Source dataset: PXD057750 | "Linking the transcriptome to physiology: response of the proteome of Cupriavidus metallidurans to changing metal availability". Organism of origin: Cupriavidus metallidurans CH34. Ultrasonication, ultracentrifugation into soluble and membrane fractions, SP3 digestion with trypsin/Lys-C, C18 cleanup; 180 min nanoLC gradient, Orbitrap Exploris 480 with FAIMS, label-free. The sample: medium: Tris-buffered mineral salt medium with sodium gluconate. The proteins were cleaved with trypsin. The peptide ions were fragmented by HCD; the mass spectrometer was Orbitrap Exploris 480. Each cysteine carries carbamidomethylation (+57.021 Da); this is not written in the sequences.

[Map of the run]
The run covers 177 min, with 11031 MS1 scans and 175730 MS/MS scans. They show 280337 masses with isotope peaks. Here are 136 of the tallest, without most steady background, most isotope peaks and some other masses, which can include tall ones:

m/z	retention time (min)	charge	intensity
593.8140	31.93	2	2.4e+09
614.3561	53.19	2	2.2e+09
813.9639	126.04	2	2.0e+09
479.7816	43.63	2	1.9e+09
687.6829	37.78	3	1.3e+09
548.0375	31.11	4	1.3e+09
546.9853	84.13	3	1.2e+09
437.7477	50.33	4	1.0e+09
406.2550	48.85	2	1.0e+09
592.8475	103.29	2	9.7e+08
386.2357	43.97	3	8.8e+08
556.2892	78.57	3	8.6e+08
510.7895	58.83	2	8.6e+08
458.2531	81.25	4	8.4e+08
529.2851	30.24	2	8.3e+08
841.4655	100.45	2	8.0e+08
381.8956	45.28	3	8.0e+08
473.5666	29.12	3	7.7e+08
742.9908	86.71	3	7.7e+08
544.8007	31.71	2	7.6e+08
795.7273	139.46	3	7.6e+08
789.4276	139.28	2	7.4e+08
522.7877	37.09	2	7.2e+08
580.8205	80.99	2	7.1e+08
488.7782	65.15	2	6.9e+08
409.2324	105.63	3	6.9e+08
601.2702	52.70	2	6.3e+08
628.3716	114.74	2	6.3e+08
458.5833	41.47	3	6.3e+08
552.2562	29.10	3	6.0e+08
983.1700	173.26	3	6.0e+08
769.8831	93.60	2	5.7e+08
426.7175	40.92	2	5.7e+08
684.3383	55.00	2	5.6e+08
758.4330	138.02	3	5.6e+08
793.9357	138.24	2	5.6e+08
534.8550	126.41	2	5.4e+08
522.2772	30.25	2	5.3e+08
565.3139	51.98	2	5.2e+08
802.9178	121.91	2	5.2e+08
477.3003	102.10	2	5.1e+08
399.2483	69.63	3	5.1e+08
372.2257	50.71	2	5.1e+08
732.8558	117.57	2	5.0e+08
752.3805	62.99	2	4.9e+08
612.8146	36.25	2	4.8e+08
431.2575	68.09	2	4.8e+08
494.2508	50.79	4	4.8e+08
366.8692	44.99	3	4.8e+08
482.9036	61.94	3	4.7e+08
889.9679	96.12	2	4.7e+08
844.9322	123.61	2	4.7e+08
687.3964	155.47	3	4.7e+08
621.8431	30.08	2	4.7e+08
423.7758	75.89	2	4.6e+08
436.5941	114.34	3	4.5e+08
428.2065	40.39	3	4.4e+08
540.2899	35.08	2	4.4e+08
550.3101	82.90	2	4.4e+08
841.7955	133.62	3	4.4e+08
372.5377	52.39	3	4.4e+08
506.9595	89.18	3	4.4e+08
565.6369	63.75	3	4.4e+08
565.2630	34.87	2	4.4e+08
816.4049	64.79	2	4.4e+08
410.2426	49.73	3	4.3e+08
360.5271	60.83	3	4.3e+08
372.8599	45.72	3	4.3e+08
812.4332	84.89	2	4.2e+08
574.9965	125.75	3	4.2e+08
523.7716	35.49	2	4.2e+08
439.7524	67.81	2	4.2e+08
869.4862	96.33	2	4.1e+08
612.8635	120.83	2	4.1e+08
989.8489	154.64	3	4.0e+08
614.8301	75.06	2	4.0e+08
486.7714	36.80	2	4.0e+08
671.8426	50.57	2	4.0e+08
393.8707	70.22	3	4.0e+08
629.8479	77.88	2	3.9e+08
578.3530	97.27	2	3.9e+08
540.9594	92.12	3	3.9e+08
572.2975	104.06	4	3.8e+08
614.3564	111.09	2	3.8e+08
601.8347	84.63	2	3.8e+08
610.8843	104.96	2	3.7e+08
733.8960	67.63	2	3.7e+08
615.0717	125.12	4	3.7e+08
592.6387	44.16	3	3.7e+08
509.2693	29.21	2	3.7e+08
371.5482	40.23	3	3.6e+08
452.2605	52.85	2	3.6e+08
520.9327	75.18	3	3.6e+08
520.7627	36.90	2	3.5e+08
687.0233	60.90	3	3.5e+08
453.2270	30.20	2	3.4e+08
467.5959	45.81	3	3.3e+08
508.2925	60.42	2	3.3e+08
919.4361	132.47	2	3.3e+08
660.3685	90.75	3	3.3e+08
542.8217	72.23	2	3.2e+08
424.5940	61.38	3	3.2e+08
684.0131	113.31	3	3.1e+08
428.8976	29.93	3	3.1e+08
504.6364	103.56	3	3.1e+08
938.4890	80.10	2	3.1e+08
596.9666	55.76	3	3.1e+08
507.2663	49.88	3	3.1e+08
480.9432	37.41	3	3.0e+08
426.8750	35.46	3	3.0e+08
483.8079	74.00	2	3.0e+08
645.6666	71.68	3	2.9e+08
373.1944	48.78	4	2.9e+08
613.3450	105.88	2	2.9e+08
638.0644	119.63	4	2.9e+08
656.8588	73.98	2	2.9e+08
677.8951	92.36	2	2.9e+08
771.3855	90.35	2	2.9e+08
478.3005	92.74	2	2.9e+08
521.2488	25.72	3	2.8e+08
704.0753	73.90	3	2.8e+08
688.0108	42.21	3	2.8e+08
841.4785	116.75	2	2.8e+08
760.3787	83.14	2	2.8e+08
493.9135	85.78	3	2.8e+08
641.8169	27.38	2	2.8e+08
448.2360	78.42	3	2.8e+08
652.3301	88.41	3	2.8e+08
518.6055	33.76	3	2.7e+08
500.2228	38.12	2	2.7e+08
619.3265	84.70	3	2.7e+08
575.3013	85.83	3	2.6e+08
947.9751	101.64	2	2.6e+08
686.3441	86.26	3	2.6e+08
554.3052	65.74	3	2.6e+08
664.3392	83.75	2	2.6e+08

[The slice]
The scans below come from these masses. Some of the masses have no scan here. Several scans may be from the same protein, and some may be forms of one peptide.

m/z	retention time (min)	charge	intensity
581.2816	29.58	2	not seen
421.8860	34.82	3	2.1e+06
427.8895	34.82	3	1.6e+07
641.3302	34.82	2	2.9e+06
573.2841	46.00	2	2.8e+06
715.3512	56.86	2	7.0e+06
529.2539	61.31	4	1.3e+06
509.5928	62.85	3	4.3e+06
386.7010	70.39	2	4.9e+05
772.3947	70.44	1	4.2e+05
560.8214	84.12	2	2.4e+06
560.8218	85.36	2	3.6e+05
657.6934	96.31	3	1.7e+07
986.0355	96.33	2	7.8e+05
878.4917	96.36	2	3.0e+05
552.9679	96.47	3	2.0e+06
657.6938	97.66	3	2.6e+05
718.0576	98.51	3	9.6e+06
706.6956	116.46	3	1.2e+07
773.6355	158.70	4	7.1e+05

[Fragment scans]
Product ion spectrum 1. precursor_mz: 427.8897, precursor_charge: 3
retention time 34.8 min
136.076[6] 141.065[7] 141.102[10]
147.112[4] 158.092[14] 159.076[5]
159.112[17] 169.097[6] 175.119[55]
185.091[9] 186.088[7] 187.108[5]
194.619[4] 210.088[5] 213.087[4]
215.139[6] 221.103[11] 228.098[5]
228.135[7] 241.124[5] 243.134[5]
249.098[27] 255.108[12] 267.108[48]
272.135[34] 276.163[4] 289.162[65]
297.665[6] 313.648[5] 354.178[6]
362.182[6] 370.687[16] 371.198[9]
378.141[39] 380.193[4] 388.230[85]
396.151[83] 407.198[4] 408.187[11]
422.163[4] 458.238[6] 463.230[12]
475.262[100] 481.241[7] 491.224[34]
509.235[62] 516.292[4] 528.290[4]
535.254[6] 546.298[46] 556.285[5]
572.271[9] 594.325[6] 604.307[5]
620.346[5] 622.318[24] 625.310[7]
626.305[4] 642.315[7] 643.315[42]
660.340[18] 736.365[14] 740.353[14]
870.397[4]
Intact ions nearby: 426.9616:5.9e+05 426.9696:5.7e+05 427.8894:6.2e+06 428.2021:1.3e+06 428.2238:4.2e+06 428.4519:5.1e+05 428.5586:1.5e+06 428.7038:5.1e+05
Possible peptides:
* EHELLNASVNR (0.99)
From: Phosphoglycerate mutase 2 protein (gpmB, Q1LRC0)
Peak annotations:
internal AS-H2O 141.065
y(1)-NH3 158.092
internal AS 159.076
internal SV-CO 159.112
internal SV-H2O 169.097
y(1) 175.119
internal NA 186.088
internal SV 187.108
y(3)++ 194.619
internal EL-CO 215.139
internal LN 228.135
internal EL 243.134
b(2)-H2O 249.098
b(2) 267.108
y(2)-NH3 272.135
y(2) 289.162
internal HEL-H2O 362.182
b(3)-H2O 378.141
internal HEL 380.193
y(3) 388.230
b(3) 396.151
y(4)-NH3 458.238
y(4) 475.262
a(4) 481.241
b(4)-H2O 491.224
b(4) 509.235
y(5)-H2O 528.290
y(5) 546.298
a(5) 594.325
b(5)-H2O 604.307
b(5) 622.318
y(6)-NH3 643.315
y(6) 660.340
b(6) 736.365

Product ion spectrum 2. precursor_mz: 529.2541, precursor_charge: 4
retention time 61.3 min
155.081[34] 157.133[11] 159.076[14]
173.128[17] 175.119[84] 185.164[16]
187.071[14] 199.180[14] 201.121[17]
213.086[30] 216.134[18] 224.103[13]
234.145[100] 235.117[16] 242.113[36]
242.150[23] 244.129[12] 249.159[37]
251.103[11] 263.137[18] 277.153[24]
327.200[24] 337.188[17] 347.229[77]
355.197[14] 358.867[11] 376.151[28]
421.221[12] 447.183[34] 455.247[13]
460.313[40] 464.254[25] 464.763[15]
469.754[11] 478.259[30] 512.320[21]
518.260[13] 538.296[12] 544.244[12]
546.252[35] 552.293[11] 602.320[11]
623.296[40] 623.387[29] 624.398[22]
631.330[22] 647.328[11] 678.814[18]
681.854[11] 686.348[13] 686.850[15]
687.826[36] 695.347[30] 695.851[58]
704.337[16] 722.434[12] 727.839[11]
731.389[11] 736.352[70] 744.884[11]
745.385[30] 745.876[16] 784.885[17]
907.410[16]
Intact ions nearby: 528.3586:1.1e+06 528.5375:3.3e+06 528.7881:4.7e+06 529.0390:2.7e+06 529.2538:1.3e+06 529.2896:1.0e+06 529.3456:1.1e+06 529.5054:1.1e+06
Possible peptides:
* VPDYAPPEGESLREFHDR (0.90)
From: Phosphoglycerate mutase 2 protein (gpmB, Q1LRC0)
Peak annotations:
y(1) 175.119
internal PDY 376.151
a(5) 518.260
internal PDYAP 544.244
b(5) 546.252
y(10)++ 623.296
y(11)-H2O++ 678.814
y(11)++ 687.826
y(12)-NH3++ 727.839
y(12)++ 736.352
y(13)++ 784.885

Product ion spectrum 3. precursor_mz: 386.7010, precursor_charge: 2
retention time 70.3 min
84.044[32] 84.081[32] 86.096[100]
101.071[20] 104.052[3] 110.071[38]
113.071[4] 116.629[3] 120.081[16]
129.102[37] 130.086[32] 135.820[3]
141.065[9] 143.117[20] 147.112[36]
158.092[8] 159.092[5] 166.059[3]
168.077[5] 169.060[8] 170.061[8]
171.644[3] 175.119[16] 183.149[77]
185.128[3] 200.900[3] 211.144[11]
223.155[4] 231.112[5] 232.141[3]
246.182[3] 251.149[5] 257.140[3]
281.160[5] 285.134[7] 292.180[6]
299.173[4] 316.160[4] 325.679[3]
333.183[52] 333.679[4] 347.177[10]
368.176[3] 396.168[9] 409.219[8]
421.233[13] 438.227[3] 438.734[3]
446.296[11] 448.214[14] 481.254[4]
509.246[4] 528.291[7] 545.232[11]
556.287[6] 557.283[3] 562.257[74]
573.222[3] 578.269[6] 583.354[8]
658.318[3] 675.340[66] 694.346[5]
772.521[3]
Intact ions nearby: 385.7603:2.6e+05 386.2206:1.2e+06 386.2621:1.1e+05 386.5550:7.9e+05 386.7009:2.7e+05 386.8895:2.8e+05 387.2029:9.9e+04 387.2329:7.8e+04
Possible peptides:
* PLNDTGR (0.99)
From: Phosphoglycerate mutase 2 protein (gpmB, Q1LRC0)
Peak annotations:
Imm-L/I 86.096
y(1)-NH3 158.092
y(1) 175.119
a(2) 183.149
b(2) 211.144
y(2) 232.141
y(3)-NH3 316.160
y(4) 448.214
y(5)-NH3 545.232
y(5) 562.257
y(6)-NH3 658.318
y(6) 675.340

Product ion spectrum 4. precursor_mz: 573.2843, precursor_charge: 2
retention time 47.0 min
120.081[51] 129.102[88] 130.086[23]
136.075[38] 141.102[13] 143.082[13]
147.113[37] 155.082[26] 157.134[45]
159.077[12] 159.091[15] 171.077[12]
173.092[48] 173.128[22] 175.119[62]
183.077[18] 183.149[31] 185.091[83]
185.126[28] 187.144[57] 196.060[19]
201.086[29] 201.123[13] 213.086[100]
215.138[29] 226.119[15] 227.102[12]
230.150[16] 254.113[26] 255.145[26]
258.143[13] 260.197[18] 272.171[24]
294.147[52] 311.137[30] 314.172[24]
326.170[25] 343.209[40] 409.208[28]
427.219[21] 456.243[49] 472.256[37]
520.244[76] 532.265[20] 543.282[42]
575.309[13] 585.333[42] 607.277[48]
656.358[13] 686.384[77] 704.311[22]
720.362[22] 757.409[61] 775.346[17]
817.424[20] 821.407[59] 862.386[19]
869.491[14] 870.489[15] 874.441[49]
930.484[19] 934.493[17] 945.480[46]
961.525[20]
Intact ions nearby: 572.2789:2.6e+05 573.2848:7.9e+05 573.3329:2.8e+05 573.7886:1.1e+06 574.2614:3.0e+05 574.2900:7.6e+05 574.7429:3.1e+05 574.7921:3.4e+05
Possible peptides:
* EAAGMTLEAPR (0.99)
From: Phosphoglycerate mutase 2 protein (gpmB, Q1LRC0)
Peak annotations:
a(2) 173.092
y(1) 175.119
b(2)-H2O 183.077
b(2) 201.086
b(3)-H2O 254.113
y(2)-NH3 255.145
y(2) 272.171
b(4)-H2O 311.137
internal LEA 314.172
y(3) 343.209
y(7)++ 409.208
y(4) 472.256
y(5) 585.333
y(6) 686.384
y(7) 817.424
y(8) 874.441
y(9) 945.480

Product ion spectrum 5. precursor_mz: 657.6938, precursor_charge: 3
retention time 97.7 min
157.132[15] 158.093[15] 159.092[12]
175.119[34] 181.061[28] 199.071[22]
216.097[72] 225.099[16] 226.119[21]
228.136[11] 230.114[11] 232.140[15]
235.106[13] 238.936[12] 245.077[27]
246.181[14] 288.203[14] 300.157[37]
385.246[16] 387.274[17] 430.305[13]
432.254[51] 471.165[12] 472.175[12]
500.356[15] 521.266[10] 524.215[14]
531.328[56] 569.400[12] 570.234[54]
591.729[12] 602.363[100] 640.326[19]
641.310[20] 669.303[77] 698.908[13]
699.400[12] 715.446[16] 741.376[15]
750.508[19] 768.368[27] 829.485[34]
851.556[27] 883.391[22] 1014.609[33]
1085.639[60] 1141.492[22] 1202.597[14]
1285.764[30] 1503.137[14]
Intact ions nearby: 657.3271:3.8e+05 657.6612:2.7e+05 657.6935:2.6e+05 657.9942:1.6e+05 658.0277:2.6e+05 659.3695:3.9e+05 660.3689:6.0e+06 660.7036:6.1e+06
Possible peptides:
* SQSTGPQSLAYTHLIVIR (0.99)
From: Phosphoglycerate mutase 2 protein (gpmB, Q1LRC0)
Peak annotations:
y(1)-NH3 158.093
y(1) 175.119
b(2)-NH3 199.071
b(2) 216.097
y(2) 288.203
y(3) 387.274
y(4) 500.356
y(12)-NH3++ 698.908
y(6) 750.508
y(7) 851.556
y(8) 1014.609
y(9) 1085.639
y(11) 1285.764
Likely also present: HSMDVVVDEENLAVSIGR/3 at m/z 657.33, with b(2) 225.099, y(2) 232.140, y(4) 432.254, b(4) 471.165, y(5) 531.328, b(5) 570.234, y(6) 602.363, b(6) 669.303, y(7) 715.446, b(7) 768.368, y(8) 829.485, b(10) 1141.492, y(11) 1202.597

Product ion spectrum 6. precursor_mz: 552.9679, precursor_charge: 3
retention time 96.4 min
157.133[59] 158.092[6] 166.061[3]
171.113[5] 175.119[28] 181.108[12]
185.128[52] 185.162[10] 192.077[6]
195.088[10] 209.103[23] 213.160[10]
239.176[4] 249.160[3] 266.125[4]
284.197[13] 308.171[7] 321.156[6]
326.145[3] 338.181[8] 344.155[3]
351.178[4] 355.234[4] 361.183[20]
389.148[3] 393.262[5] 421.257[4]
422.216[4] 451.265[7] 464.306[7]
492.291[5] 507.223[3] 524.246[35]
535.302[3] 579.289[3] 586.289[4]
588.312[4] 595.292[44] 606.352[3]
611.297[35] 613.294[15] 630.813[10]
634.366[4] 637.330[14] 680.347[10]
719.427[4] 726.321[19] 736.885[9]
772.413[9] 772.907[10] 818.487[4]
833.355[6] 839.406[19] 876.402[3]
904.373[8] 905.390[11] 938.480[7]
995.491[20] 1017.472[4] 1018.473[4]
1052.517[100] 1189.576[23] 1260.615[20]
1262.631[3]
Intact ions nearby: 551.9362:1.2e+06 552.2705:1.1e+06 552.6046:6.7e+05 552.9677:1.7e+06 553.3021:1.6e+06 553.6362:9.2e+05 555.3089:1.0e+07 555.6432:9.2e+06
Possible peptides:
* IALVAHGGVLDCLYR (0.99)
From: Phosphoglycerate mutase 2 protein (gpmB, Q1LRC0)
Peak annotations:
a(2) 157.133
y(1)-NH3 158.092
internal VA 171.113
y(1) 175.119
internal AH-CO 181.108
b(2) 185.128
internal HG 195.088
internal AH 209.103
internal LV 213.160
internal AHG 266.125
internal ALV 284.197
internal VAH 308.171
y(2)-NH3 321.156
y(2) 338.181
internal HGGV 351.178
internal ALVA 355.234
internal LDC 389.148
internal LVAH 421.257
y(3) 451.265
y(10)-H2O++ 586.289
y(10)++ 595.292
y(4) 611.297
y(11)++ 630.813
y(12)++ 680.347
b(8) 719.427
y(5) 726.321
y(13)++ 736.885
y(14)++ 772.413
b(9) 818.487
y(6) 839.406
y(7) 938.480
y(8) 995.491
y(9) 1052.517
y(10) 1189.576
y(11) 1260.615

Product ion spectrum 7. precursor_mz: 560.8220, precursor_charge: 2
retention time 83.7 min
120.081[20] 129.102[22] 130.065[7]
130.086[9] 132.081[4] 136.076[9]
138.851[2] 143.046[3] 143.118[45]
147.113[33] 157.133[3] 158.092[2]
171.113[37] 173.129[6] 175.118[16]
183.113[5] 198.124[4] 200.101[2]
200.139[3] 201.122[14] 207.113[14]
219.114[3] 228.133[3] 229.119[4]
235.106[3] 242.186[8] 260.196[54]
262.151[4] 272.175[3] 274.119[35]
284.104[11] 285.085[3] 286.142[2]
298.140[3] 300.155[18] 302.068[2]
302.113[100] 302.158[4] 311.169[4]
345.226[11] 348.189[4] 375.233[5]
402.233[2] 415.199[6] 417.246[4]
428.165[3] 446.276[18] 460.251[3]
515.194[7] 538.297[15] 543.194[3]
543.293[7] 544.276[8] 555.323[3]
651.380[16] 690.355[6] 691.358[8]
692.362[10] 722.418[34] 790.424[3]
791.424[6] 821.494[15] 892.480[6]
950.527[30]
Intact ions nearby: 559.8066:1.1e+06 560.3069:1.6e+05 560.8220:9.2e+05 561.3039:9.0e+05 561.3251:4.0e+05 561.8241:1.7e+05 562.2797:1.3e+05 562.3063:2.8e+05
Possible peptides:
* AVEVALYLSR (0.99)
From: Phosphoglycerate mutase 2 protein (gpmB, Q1LRC0)
Peak annotations:
Imm-Y 136.076
a(2) 143.118
y(1)-NH3 158.092
b(2) 171.113
y(1) 175.118
y(2) 262.151
b(3) 300.155
internal ALY 348.189
y(3) 375.233
y(4) 538.297
y(5) 651.380
y(6) 722.418
y(8) 950.527

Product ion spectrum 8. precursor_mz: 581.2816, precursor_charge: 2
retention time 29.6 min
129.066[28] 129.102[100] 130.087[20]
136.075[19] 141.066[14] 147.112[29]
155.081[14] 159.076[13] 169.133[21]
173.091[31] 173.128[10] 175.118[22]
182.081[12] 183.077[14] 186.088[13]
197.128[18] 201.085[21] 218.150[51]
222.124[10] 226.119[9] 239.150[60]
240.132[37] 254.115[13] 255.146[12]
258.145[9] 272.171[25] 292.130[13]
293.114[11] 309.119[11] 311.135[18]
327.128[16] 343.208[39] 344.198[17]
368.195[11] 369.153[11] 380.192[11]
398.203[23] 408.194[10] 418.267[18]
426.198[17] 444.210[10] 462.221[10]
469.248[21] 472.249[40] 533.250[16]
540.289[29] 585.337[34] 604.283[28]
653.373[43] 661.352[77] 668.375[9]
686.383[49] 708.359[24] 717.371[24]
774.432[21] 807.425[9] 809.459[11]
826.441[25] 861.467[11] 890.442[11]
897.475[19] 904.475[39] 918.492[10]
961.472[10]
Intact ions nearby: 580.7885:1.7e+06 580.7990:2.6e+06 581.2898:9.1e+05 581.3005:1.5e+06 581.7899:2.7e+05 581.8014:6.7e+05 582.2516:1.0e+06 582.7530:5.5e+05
Compared with scan 4, the neutral mass is about 15.99 Da heavier. Shared peaks include scan 4's b(2), y(1), y(2), y(3), y(4), y(5) and y(6). Moved by the same mass: scan 4's y(8) to 890.442, y(9) to 961.472.
Possible peptides:
* EAAGM(+15.99)TLEAPR (0.99)
From: Phosphoglycerate mutase 2 protein (gpmB, Q1LRC0)
Peak annotations:
a(2) 173.091
y(1) 175.118
b(2)-H2O 183.077
b(2) 201.085
b(3)-H2O 254.115
y(2)-NH3 255.146
y(2) 272.171
b(4)-H2O 311.135
y(3) 343.208
y(4) 472.249
y(5) 585.337
y(6)-H2O 668.375
y(6) 686.383
y(8)-CH4SO 826.441
y(8) 890.442
y(9)-CH4SO 897.475
y(9) 961.472
Likely also present: EGTGVIAGGPM(+15.99)R/2 at m/z 580.79, with b(5) 444.210, y(5) 533.250, y(6) 604.283, y(7) 717.371

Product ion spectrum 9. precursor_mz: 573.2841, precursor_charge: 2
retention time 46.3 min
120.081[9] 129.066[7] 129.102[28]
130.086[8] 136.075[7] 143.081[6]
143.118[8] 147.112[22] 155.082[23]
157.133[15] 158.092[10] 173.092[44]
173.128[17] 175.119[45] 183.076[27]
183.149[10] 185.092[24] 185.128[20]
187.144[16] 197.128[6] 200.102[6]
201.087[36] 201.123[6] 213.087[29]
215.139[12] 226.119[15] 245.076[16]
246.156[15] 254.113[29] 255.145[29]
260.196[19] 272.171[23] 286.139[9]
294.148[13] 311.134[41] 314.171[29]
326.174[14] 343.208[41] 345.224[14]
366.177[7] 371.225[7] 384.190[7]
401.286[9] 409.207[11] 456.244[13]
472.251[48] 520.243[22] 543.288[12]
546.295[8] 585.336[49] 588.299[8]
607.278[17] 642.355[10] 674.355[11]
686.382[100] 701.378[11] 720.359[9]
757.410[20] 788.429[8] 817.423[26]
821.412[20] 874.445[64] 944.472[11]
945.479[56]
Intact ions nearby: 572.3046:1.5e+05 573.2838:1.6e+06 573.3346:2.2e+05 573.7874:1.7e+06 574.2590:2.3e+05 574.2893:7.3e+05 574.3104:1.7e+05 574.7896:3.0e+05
The same precursor as scan 4. Shared peaks include that scan's y(2), y(3), y(4), y(5), y(6), y(7), y(8) and y(9).
Possible peptides:
* EAAGMTLEAPR (0.99)
From: Phosphoglycerate mutase 2 protein (gpmB, Q1LRC0)
Peak annotations:
internal AG 129.066
internal AA 143.081
y(1)-NH3 158.092
a(2) 173.092
y(1) 175.119
b(2)-H2O 183.076
internal TL-CO 187.144
internal TL-H2O 197.128
internal AAG 200.102
b(2) 201.087
internal TL 215.139
b(3)-H2O 254.113
y(2)-NH3 255.145
y(2) 272.171
b(4)-H2O 311.134
internal LEA 314.171
y(3) 343.208
y(4) 472.251
y(5) 585.336
y(6) 686.382
y(7) 817.423
y(8) 874.445
y(9) 945.479

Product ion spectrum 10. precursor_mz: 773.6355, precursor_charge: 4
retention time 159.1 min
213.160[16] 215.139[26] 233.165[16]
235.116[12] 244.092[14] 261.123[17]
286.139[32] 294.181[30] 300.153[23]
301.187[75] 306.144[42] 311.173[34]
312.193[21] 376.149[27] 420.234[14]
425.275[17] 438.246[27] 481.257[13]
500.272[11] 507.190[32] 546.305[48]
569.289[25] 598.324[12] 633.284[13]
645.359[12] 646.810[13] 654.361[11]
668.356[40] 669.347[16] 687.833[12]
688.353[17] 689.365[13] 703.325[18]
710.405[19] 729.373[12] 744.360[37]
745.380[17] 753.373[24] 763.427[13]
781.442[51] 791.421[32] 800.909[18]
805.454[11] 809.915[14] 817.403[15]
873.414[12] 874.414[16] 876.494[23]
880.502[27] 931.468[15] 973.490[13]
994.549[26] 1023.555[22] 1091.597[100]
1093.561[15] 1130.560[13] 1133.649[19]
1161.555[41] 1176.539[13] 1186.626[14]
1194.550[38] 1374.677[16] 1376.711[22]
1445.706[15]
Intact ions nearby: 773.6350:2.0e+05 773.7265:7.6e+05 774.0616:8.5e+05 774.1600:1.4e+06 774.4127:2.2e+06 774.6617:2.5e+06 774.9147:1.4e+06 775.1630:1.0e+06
Possible peptides:
* CDTAHLTLLQWADVSHLEALALDEVDR (0.30)
* anything else (0.70)
From: Phosphoglycerate mutase 2 protein (gpmB, Q1LRC0), if the peptide is right
Peak annotations:
y(5) 633.284
y(7) 817.403
y(10) 1130.560
Likely also present: MPYDPVKDFTPITLVADVPNVLVMHPGK/4 at m/z 774.16, with y(3) 301.187, y(4) 438.246, b(4) 507.190, y(5) 569.289, y(6) 668.356, y(7) 781.442, y(8) 880.502, y(9) 994.549, y(10) 1091.597, b(10) 1194.550

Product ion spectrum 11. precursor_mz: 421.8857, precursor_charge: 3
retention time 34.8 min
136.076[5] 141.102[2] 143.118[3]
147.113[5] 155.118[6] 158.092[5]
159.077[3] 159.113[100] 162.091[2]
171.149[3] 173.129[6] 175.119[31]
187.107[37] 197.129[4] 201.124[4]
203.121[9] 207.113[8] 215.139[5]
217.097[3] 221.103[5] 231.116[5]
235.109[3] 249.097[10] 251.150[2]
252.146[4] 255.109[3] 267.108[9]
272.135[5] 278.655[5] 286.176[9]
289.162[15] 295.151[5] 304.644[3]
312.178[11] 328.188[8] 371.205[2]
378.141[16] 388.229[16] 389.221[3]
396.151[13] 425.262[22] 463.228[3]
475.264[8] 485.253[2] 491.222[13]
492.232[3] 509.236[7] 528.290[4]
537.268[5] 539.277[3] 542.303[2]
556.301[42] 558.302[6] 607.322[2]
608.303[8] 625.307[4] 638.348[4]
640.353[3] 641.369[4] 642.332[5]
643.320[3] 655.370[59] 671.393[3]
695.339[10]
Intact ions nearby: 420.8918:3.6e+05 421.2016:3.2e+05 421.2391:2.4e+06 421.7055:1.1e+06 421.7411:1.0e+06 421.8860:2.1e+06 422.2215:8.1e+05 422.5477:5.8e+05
Against scan 1, the neutral mass is about 18.01 Da lighter. Recurring here: that scan's b(2), b(3), b(4), y(1), y(2) and y(3). Shifted by that mass: that scan's y(5) to 528.290, y(6) to 642.332.
Possible peptides:
* EHELLNAS(-18.01)VNR (0.55)
* anything else (0.45)
From: Phosphoglycerate mutase 2 protein (gpmB, Q1LRC0), if the peptide is right
Peak annotations:
y(1)-NH3 158.092
y(1) 175.119
b(2)-H2O 249.097
internal NAS(-18.01) 255.109
b(2) 267.108
y(2)-NH3 272.135
y(2) 289.162
y(3)-NH3 371.205
b(3)-H2O 378.141
y(3) 388.229
b(3) 396.151
b(4)-H2O 491.222
b(4) 509.236
y(5) 528.290
y(6)-NH3 625.307
y(6) 642.332

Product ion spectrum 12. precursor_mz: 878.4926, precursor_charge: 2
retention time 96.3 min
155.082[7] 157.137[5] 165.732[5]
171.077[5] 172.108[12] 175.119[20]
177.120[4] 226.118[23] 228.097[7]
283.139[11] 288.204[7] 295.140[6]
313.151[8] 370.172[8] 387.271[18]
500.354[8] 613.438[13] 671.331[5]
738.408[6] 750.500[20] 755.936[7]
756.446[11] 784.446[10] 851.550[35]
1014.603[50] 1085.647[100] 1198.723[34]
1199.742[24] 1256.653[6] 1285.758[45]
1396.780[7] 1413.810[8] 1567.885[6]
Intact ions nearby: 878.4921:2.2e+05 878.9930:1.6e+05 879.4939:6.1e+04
Relative to scan 5, the neutral mass is about 215.09 Da lighter. Recurring here: scan 5's y(2), y(3), y(4), y(6), y(7), y(8), y(9) and y(11).
Possible peptides:
* STGPQSLAYTHLIVIR (0.99)
From: Phosphoglycerate mutase 2 protein (gpmB, Q1LRC0)
Peak annotations:
internal GP 155.082
b(2)-H2O 171.077
y(1) 175.119
internal PQ 226.118
b(3)-H2O 228.097
internal GPQ 283.139
y(2) 288.204
internal PQS-H2O 295.140
internal PQS 313.151
internal GPQS 370.172
y(3) 387.271
y(4) 500.354
y(5) 613.438
b(7) 671.331
y(6) 750.500
y(13)++ 755.936
y(14)++ 784.446
y(7) 851.550
y(8) 1014.603
y(9) 1085.647
y(10) 1198.723
y(11) 1285.758
y(12)-NH3 1396.780
y(12) 1413.810
y(14) 1567.885

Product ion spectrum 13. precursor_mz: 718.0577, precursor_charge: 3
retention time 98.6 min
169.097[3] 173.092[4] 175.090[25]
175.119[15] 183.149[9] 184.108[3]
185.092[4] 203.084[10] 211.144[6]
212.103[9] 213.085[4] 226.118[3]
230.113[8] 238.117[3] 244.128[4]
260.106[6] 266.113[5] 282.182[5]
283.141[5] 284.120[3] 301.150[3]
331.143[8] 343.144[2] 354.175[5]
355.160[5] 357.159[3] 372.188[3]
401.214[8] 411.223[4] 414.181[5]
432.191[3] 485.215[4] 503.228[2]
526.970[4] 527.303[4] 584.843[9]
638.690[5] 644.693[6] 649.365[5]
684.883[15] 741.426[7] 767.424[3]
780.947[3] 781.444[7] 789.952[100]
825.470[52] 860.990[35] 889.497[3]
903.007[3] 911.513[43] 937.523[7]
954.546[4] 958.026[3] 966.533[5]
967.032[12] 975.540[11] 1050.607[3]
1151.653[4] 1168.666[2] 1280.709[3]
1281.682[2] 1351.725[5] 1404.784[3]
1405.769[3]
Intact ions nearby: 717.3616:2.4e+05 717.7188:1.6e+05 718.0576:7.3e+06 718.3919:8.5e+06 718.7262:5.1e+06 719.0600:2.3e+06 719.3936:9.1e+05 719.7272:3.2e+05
Possible peptides:
* AMQTAAPLAETLGLQVRPER (0.99)
From: Phosphoglycerate mutase 2 protein (gpmB, Q1LRC0)
Peak annotations:
internal AP 169.097
internal TA 173.092
a(2) 175.090
y(1) 175.119
internal PL-CO 183.149
b(2) 203.084
internal PL 211.144
internal QT-H2O 212.103
internal TAA-H2O 226.118
internal QT 230.113
internal TAA 244.128
internal MQ 260.106
internal APL 282.182
internal QTA-H2O 283.141
internal QTA 301.150
b(3) 331.143
internal QTAA 372.188
y(3) 401.214
internal PLAE 411.223
b(4)-H2O 414.181
b(4) 432.191
b(5)-H2O 485.215
b(5) 503.228
y(10)++ 584.843
y(11)++ 649.365
y(12)++ 684.883
y(13)++ 741.426
y(14)-H2O++ 780.947
y(14)-NH3++ 781.444
y(14)++ 789.952
y(15)++ 825.470
y(16)++ 860.990
y(17)-NH3++ 903.007
y(17)++ 911.513
y(8)-NH3 937.523
y(8) 954.546
y(18)-H2O++ 966.533
y(18)-NH3++ 967.032
y(18)++ 975.540
y(9)-NH3 1050.607
y(10)-NH3 1151.653
y(12)-NH3 1351.725

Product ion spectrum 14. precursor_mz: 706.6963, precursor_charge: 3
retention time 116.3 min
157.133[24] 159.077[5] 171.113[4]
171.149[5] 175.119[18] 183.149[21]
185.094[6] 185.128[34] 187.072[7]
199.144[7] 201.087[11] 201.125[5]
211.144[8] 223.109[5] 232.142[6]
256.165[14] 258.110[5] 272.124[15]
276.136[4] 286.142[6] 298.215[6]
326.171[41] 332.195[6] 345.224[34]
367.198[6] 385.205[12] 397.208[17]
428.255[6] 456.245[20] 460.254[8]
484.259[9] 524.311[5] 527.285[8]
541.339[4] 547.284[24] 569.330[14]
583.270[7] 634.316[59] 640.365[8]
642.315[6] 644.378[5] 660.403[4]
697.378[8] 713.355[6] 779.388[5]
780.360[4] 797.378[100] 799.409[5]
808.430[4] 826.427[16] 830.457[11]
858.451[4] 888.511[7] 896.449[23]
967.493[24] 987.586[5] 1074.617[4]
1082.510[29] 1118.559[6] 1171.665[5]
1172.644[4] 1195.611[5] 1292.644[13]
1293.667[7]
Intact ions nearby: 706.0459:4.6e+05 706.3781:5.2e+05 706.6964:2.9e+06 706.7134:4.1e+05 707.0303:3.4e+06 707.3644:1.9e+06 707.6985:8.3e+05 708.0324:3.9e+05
Possible peptides:
* ALAEALAGEPIDAVYSSDLGR (0.99)
From: Phosphoglycerate mutase 2 protein (gpmB, Q1LRC0)
Peak annotations:
a(2) 157.133
internal GE-CO 159.077
internal AV 171.113
y(1) 175.119
internal PI-CO 183.149
b(2) 185.128
internal GE 187.072
internal AE 201.087
internal PI 211.144
y(2) 232.142
b(3) 256.165
internal AGE 258.110
internal AEA 272.124
internal PID 326.171
y(3) 345.224
b(4)-H2O 367.198
b(4) 385.205
internal GEPI 397.208
b(5) 456.245
y(4) 460.254
y(5) 547.284
b(6) 569.330
y(6) 634.316
b(7) 640.365
y(7)-NH3 780.360
y(7) 797.378
b(9) 826.427
y(8) 896.449
y(9) 967.493
y(10) 1082.510
y(12) 1292.644

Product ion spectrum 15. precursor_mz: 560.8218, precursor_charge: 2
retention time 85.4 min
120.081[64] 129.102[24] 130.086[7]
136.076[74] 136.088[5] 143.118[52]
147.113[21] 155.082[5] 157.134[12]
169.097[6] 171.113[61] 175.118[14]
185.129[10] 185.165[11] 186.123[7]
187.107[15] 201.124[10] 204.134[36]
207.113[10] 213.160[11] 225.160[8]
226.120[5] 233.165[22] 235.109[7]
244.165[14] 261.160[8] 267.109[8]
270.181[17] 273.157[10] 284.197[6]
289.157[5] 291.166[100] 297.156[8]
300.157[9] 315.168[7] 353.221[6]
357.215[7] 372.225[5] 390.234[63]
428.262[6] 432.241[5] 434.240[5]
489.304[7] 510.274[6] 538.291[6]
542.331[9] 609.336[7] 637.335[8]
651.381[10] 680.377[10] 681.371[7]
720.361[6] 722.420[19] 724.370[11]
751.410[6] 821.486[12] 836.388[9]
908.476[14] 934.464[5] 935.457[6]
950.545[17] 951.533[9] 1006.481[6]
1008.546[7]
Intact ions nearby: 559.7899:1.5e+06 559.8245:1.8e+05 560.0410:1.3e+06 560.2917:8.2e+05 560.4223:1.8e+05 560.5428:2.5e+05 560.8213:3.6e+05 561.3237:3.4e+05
The same precursor as scan 7, but 2 min later. The peaks in common include scan 7's b(2), b(3), y(1), y(4), y(5), y(6) and y(8).
Possible peptides:
* AVEVALYLSR (0.99)
From: Phosphoglycerate mutase 2 protein (gpmB, Q1LRC0)
Peak annotations:
Imm-Y 136.076
a(2) 143.118
b(2) 171.113
y(1) 175.118
internal VAL 284.197
b(3) 300.157
y(4) 538.291
y(5) 651.381
y(6) 722.420
y(7) 821.486
y(8) 950.545

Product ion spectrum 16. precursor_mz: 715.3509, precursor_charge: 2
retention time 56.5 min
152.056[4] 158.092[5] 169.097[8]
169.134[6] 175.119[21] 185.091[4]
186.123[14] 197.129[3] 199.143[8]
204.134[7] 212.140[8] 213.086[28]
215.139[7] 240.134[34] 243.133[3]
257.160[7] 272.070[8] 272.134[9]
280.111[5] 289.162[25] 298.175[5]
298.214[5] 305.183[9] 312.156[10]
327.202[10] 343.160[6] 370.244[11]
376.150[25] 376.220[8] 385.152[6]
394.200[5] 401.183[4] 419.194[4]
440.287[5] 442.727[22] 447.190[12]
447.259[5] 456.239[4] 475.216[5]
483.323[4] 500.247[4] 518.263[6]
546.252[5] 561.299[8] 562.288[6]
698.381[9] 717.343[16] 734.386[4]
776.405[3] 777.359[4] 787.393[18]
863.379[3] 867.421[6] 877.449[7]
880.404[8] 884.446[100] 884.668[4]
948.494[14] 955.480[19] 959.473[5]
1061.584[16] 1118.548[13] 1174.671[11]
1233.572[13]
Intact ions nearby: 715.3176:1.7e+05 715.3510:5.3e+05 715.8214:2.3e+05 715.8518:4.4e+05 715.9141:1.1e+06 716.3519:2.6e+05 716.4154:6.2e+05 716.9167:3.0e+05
Compared with scan 2, this peptide measures about 684.30 Da lighter. Shared peaks include that scan's b(5) and y(1). Moved by the same mass, divided by the ion's charge: scan 2's y(12)++ to 394.200 (y(7)++ here), y(13)++ to 442.727 (y(8)++ here).
Possible peptides:
* VPDYAPPEGESLR (0.99)
From: Phosphoglycerate mutase 2 protein (gpmB, Q1LRC0)
Peak annotations:
y(1)-NH3 158.092
a(2) 169.134
y(1) 175.119
b(2) 197.129
b(3) 312.156
internal PDY 376.150
y(7)++ 394.200
y(8)++ 442.727
internal PDYA 447.190
b(4) 475.216
a(5) 518.263
b(5) 546.252
y(5) 561.299
y(7) 787.393
y(8)-NH3 867.421
y(8) 884.446
y(9) 955.480
y(10) 1118.548
y(11) 1233.572

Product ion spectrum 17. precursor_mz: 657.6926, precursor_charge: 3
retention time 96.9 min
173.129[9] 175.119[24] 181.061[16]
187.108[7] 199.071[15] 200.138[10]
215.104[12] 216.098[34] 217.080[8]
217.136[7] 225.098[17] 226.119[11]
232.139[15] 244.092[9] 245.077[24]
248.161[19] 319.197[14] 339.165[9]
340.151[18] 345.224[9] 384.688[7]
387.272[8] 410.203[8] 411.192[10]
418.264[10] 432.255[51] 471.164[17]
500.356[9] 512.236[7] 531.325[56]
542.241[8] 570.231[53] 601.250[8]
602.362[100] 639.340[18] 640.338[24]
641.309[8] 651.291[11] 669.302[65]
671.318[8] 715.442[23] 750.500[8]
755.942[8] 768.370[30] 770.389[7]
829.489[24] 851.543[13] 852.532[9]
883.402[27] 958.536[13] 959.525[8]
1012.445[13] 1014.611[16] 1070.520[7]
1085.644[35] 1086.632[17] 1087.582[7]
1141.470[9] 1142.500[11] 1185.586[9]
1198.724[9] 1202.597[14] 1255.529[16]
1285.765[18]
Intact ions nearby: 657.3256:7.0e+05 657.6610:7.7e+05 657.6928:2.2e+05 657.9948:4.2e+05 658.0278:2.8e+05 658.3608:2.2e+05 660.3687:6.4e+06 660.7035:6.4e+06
The same precursor as scan 5. The peaks in common include that scan's y(1), y(3), y(4), y(6), y(7), y(8), y(9) and y(11).
Possible peptides:
* SQSTGPQSLAYTHLIVIR (0.99)
From: Phosphoglycerate mutase 2 protein (gpmB, Q1LRC0)
Peak annotations:
y(1) 175.119
b(2)-NH3 199.071
b(2) 216.098
y(3) 387.272
y(4) 500.356
y(6) 750.500
y(13)++ 755.942
y(7) 851.543
y(8) 1014.611
y(9) 1085.644
y(10) 1198.724
y(11) 1285.765
Likely also present: HSMDVVVDEENLAVSIGR/3 at m/z 657.33, with b(2) 225.098, y(2) 232.139, y(3) 345.224, y(4) 432.255, b(4) 471.164, y(5) 531.325, b(5) 570.231, y(6) 602.362, b(6) 669.302, y(7) 715.442, b(7) 768.370, y(8) 829.489, b(8) 883.402, y(9) 958.536, b(9) 1012.445, y(10) 1087.582, y(11) 1202.597, b(11) 1255.529

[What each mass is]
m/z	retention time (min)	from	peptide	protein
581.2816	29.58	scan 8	EAAGM(+15.99)TLEAPR	gpmB
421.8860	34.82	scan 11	EHELLNAS(-18.01)VNR (uncertain)	gpmB, if the peptide is right
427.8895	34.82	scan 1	EHELLNASVNR	gpmB
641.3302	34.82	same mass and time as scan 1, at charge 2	EHELLNASVNR	gpmB
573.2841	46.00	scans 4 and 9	EAAGMTLEAPR	gpmB
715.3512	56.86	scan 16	VPDYAPPEGESLR	gpmB
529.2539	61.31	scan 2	VPDYAPPEGESLREFHDR	gpmB
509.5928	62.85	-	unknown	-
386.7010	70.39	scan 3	PLNDTGR	gpmB
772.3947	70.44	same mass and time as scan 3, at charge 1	PLNDTGR	gpmB
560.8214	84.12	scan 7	AVEVALYLSR	gpmB
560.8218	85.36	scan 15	AVEVALYLSR	gpmB
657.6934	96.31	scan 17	SQSTGPQSLAYTHLIVIR	gpmB
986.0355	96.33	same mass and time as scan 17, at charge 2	SQSTGPQSLAYTHLIVIR	gpmB
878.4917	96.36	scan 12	STGPQSLAYTHLIVIR	gpmB
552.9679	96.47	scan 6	IALVAHGGVLDCLYR	gpmB
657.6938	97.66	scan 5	SQSTGPQSLAYTHLIVIR	gpmB
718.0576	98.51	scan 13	AMQTAAPLAETLGLQVRPER	gpmB
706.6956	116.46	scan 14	ALAEALAGEPIDAVYSSDLGR	gpmB
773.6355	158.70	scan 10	CDTAHLTLLQWADVSHLEALALDEVDR (only a guess)	gpmB, if the peptide is right

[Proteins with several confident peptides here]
- Scans 1, 2, 3, 4, 5, 6, 7, 8, 9, 12, 13, 14, 15, 16 and 17: 11 peptides of Phosphoglycerate mutase 2 protein (gpmB, Q1LRC0). These scans cover residues 2-19, 38-44, 49-89, 122-149 and 156-192 of its 224 residues. Scans 10 and 11 may belong here too.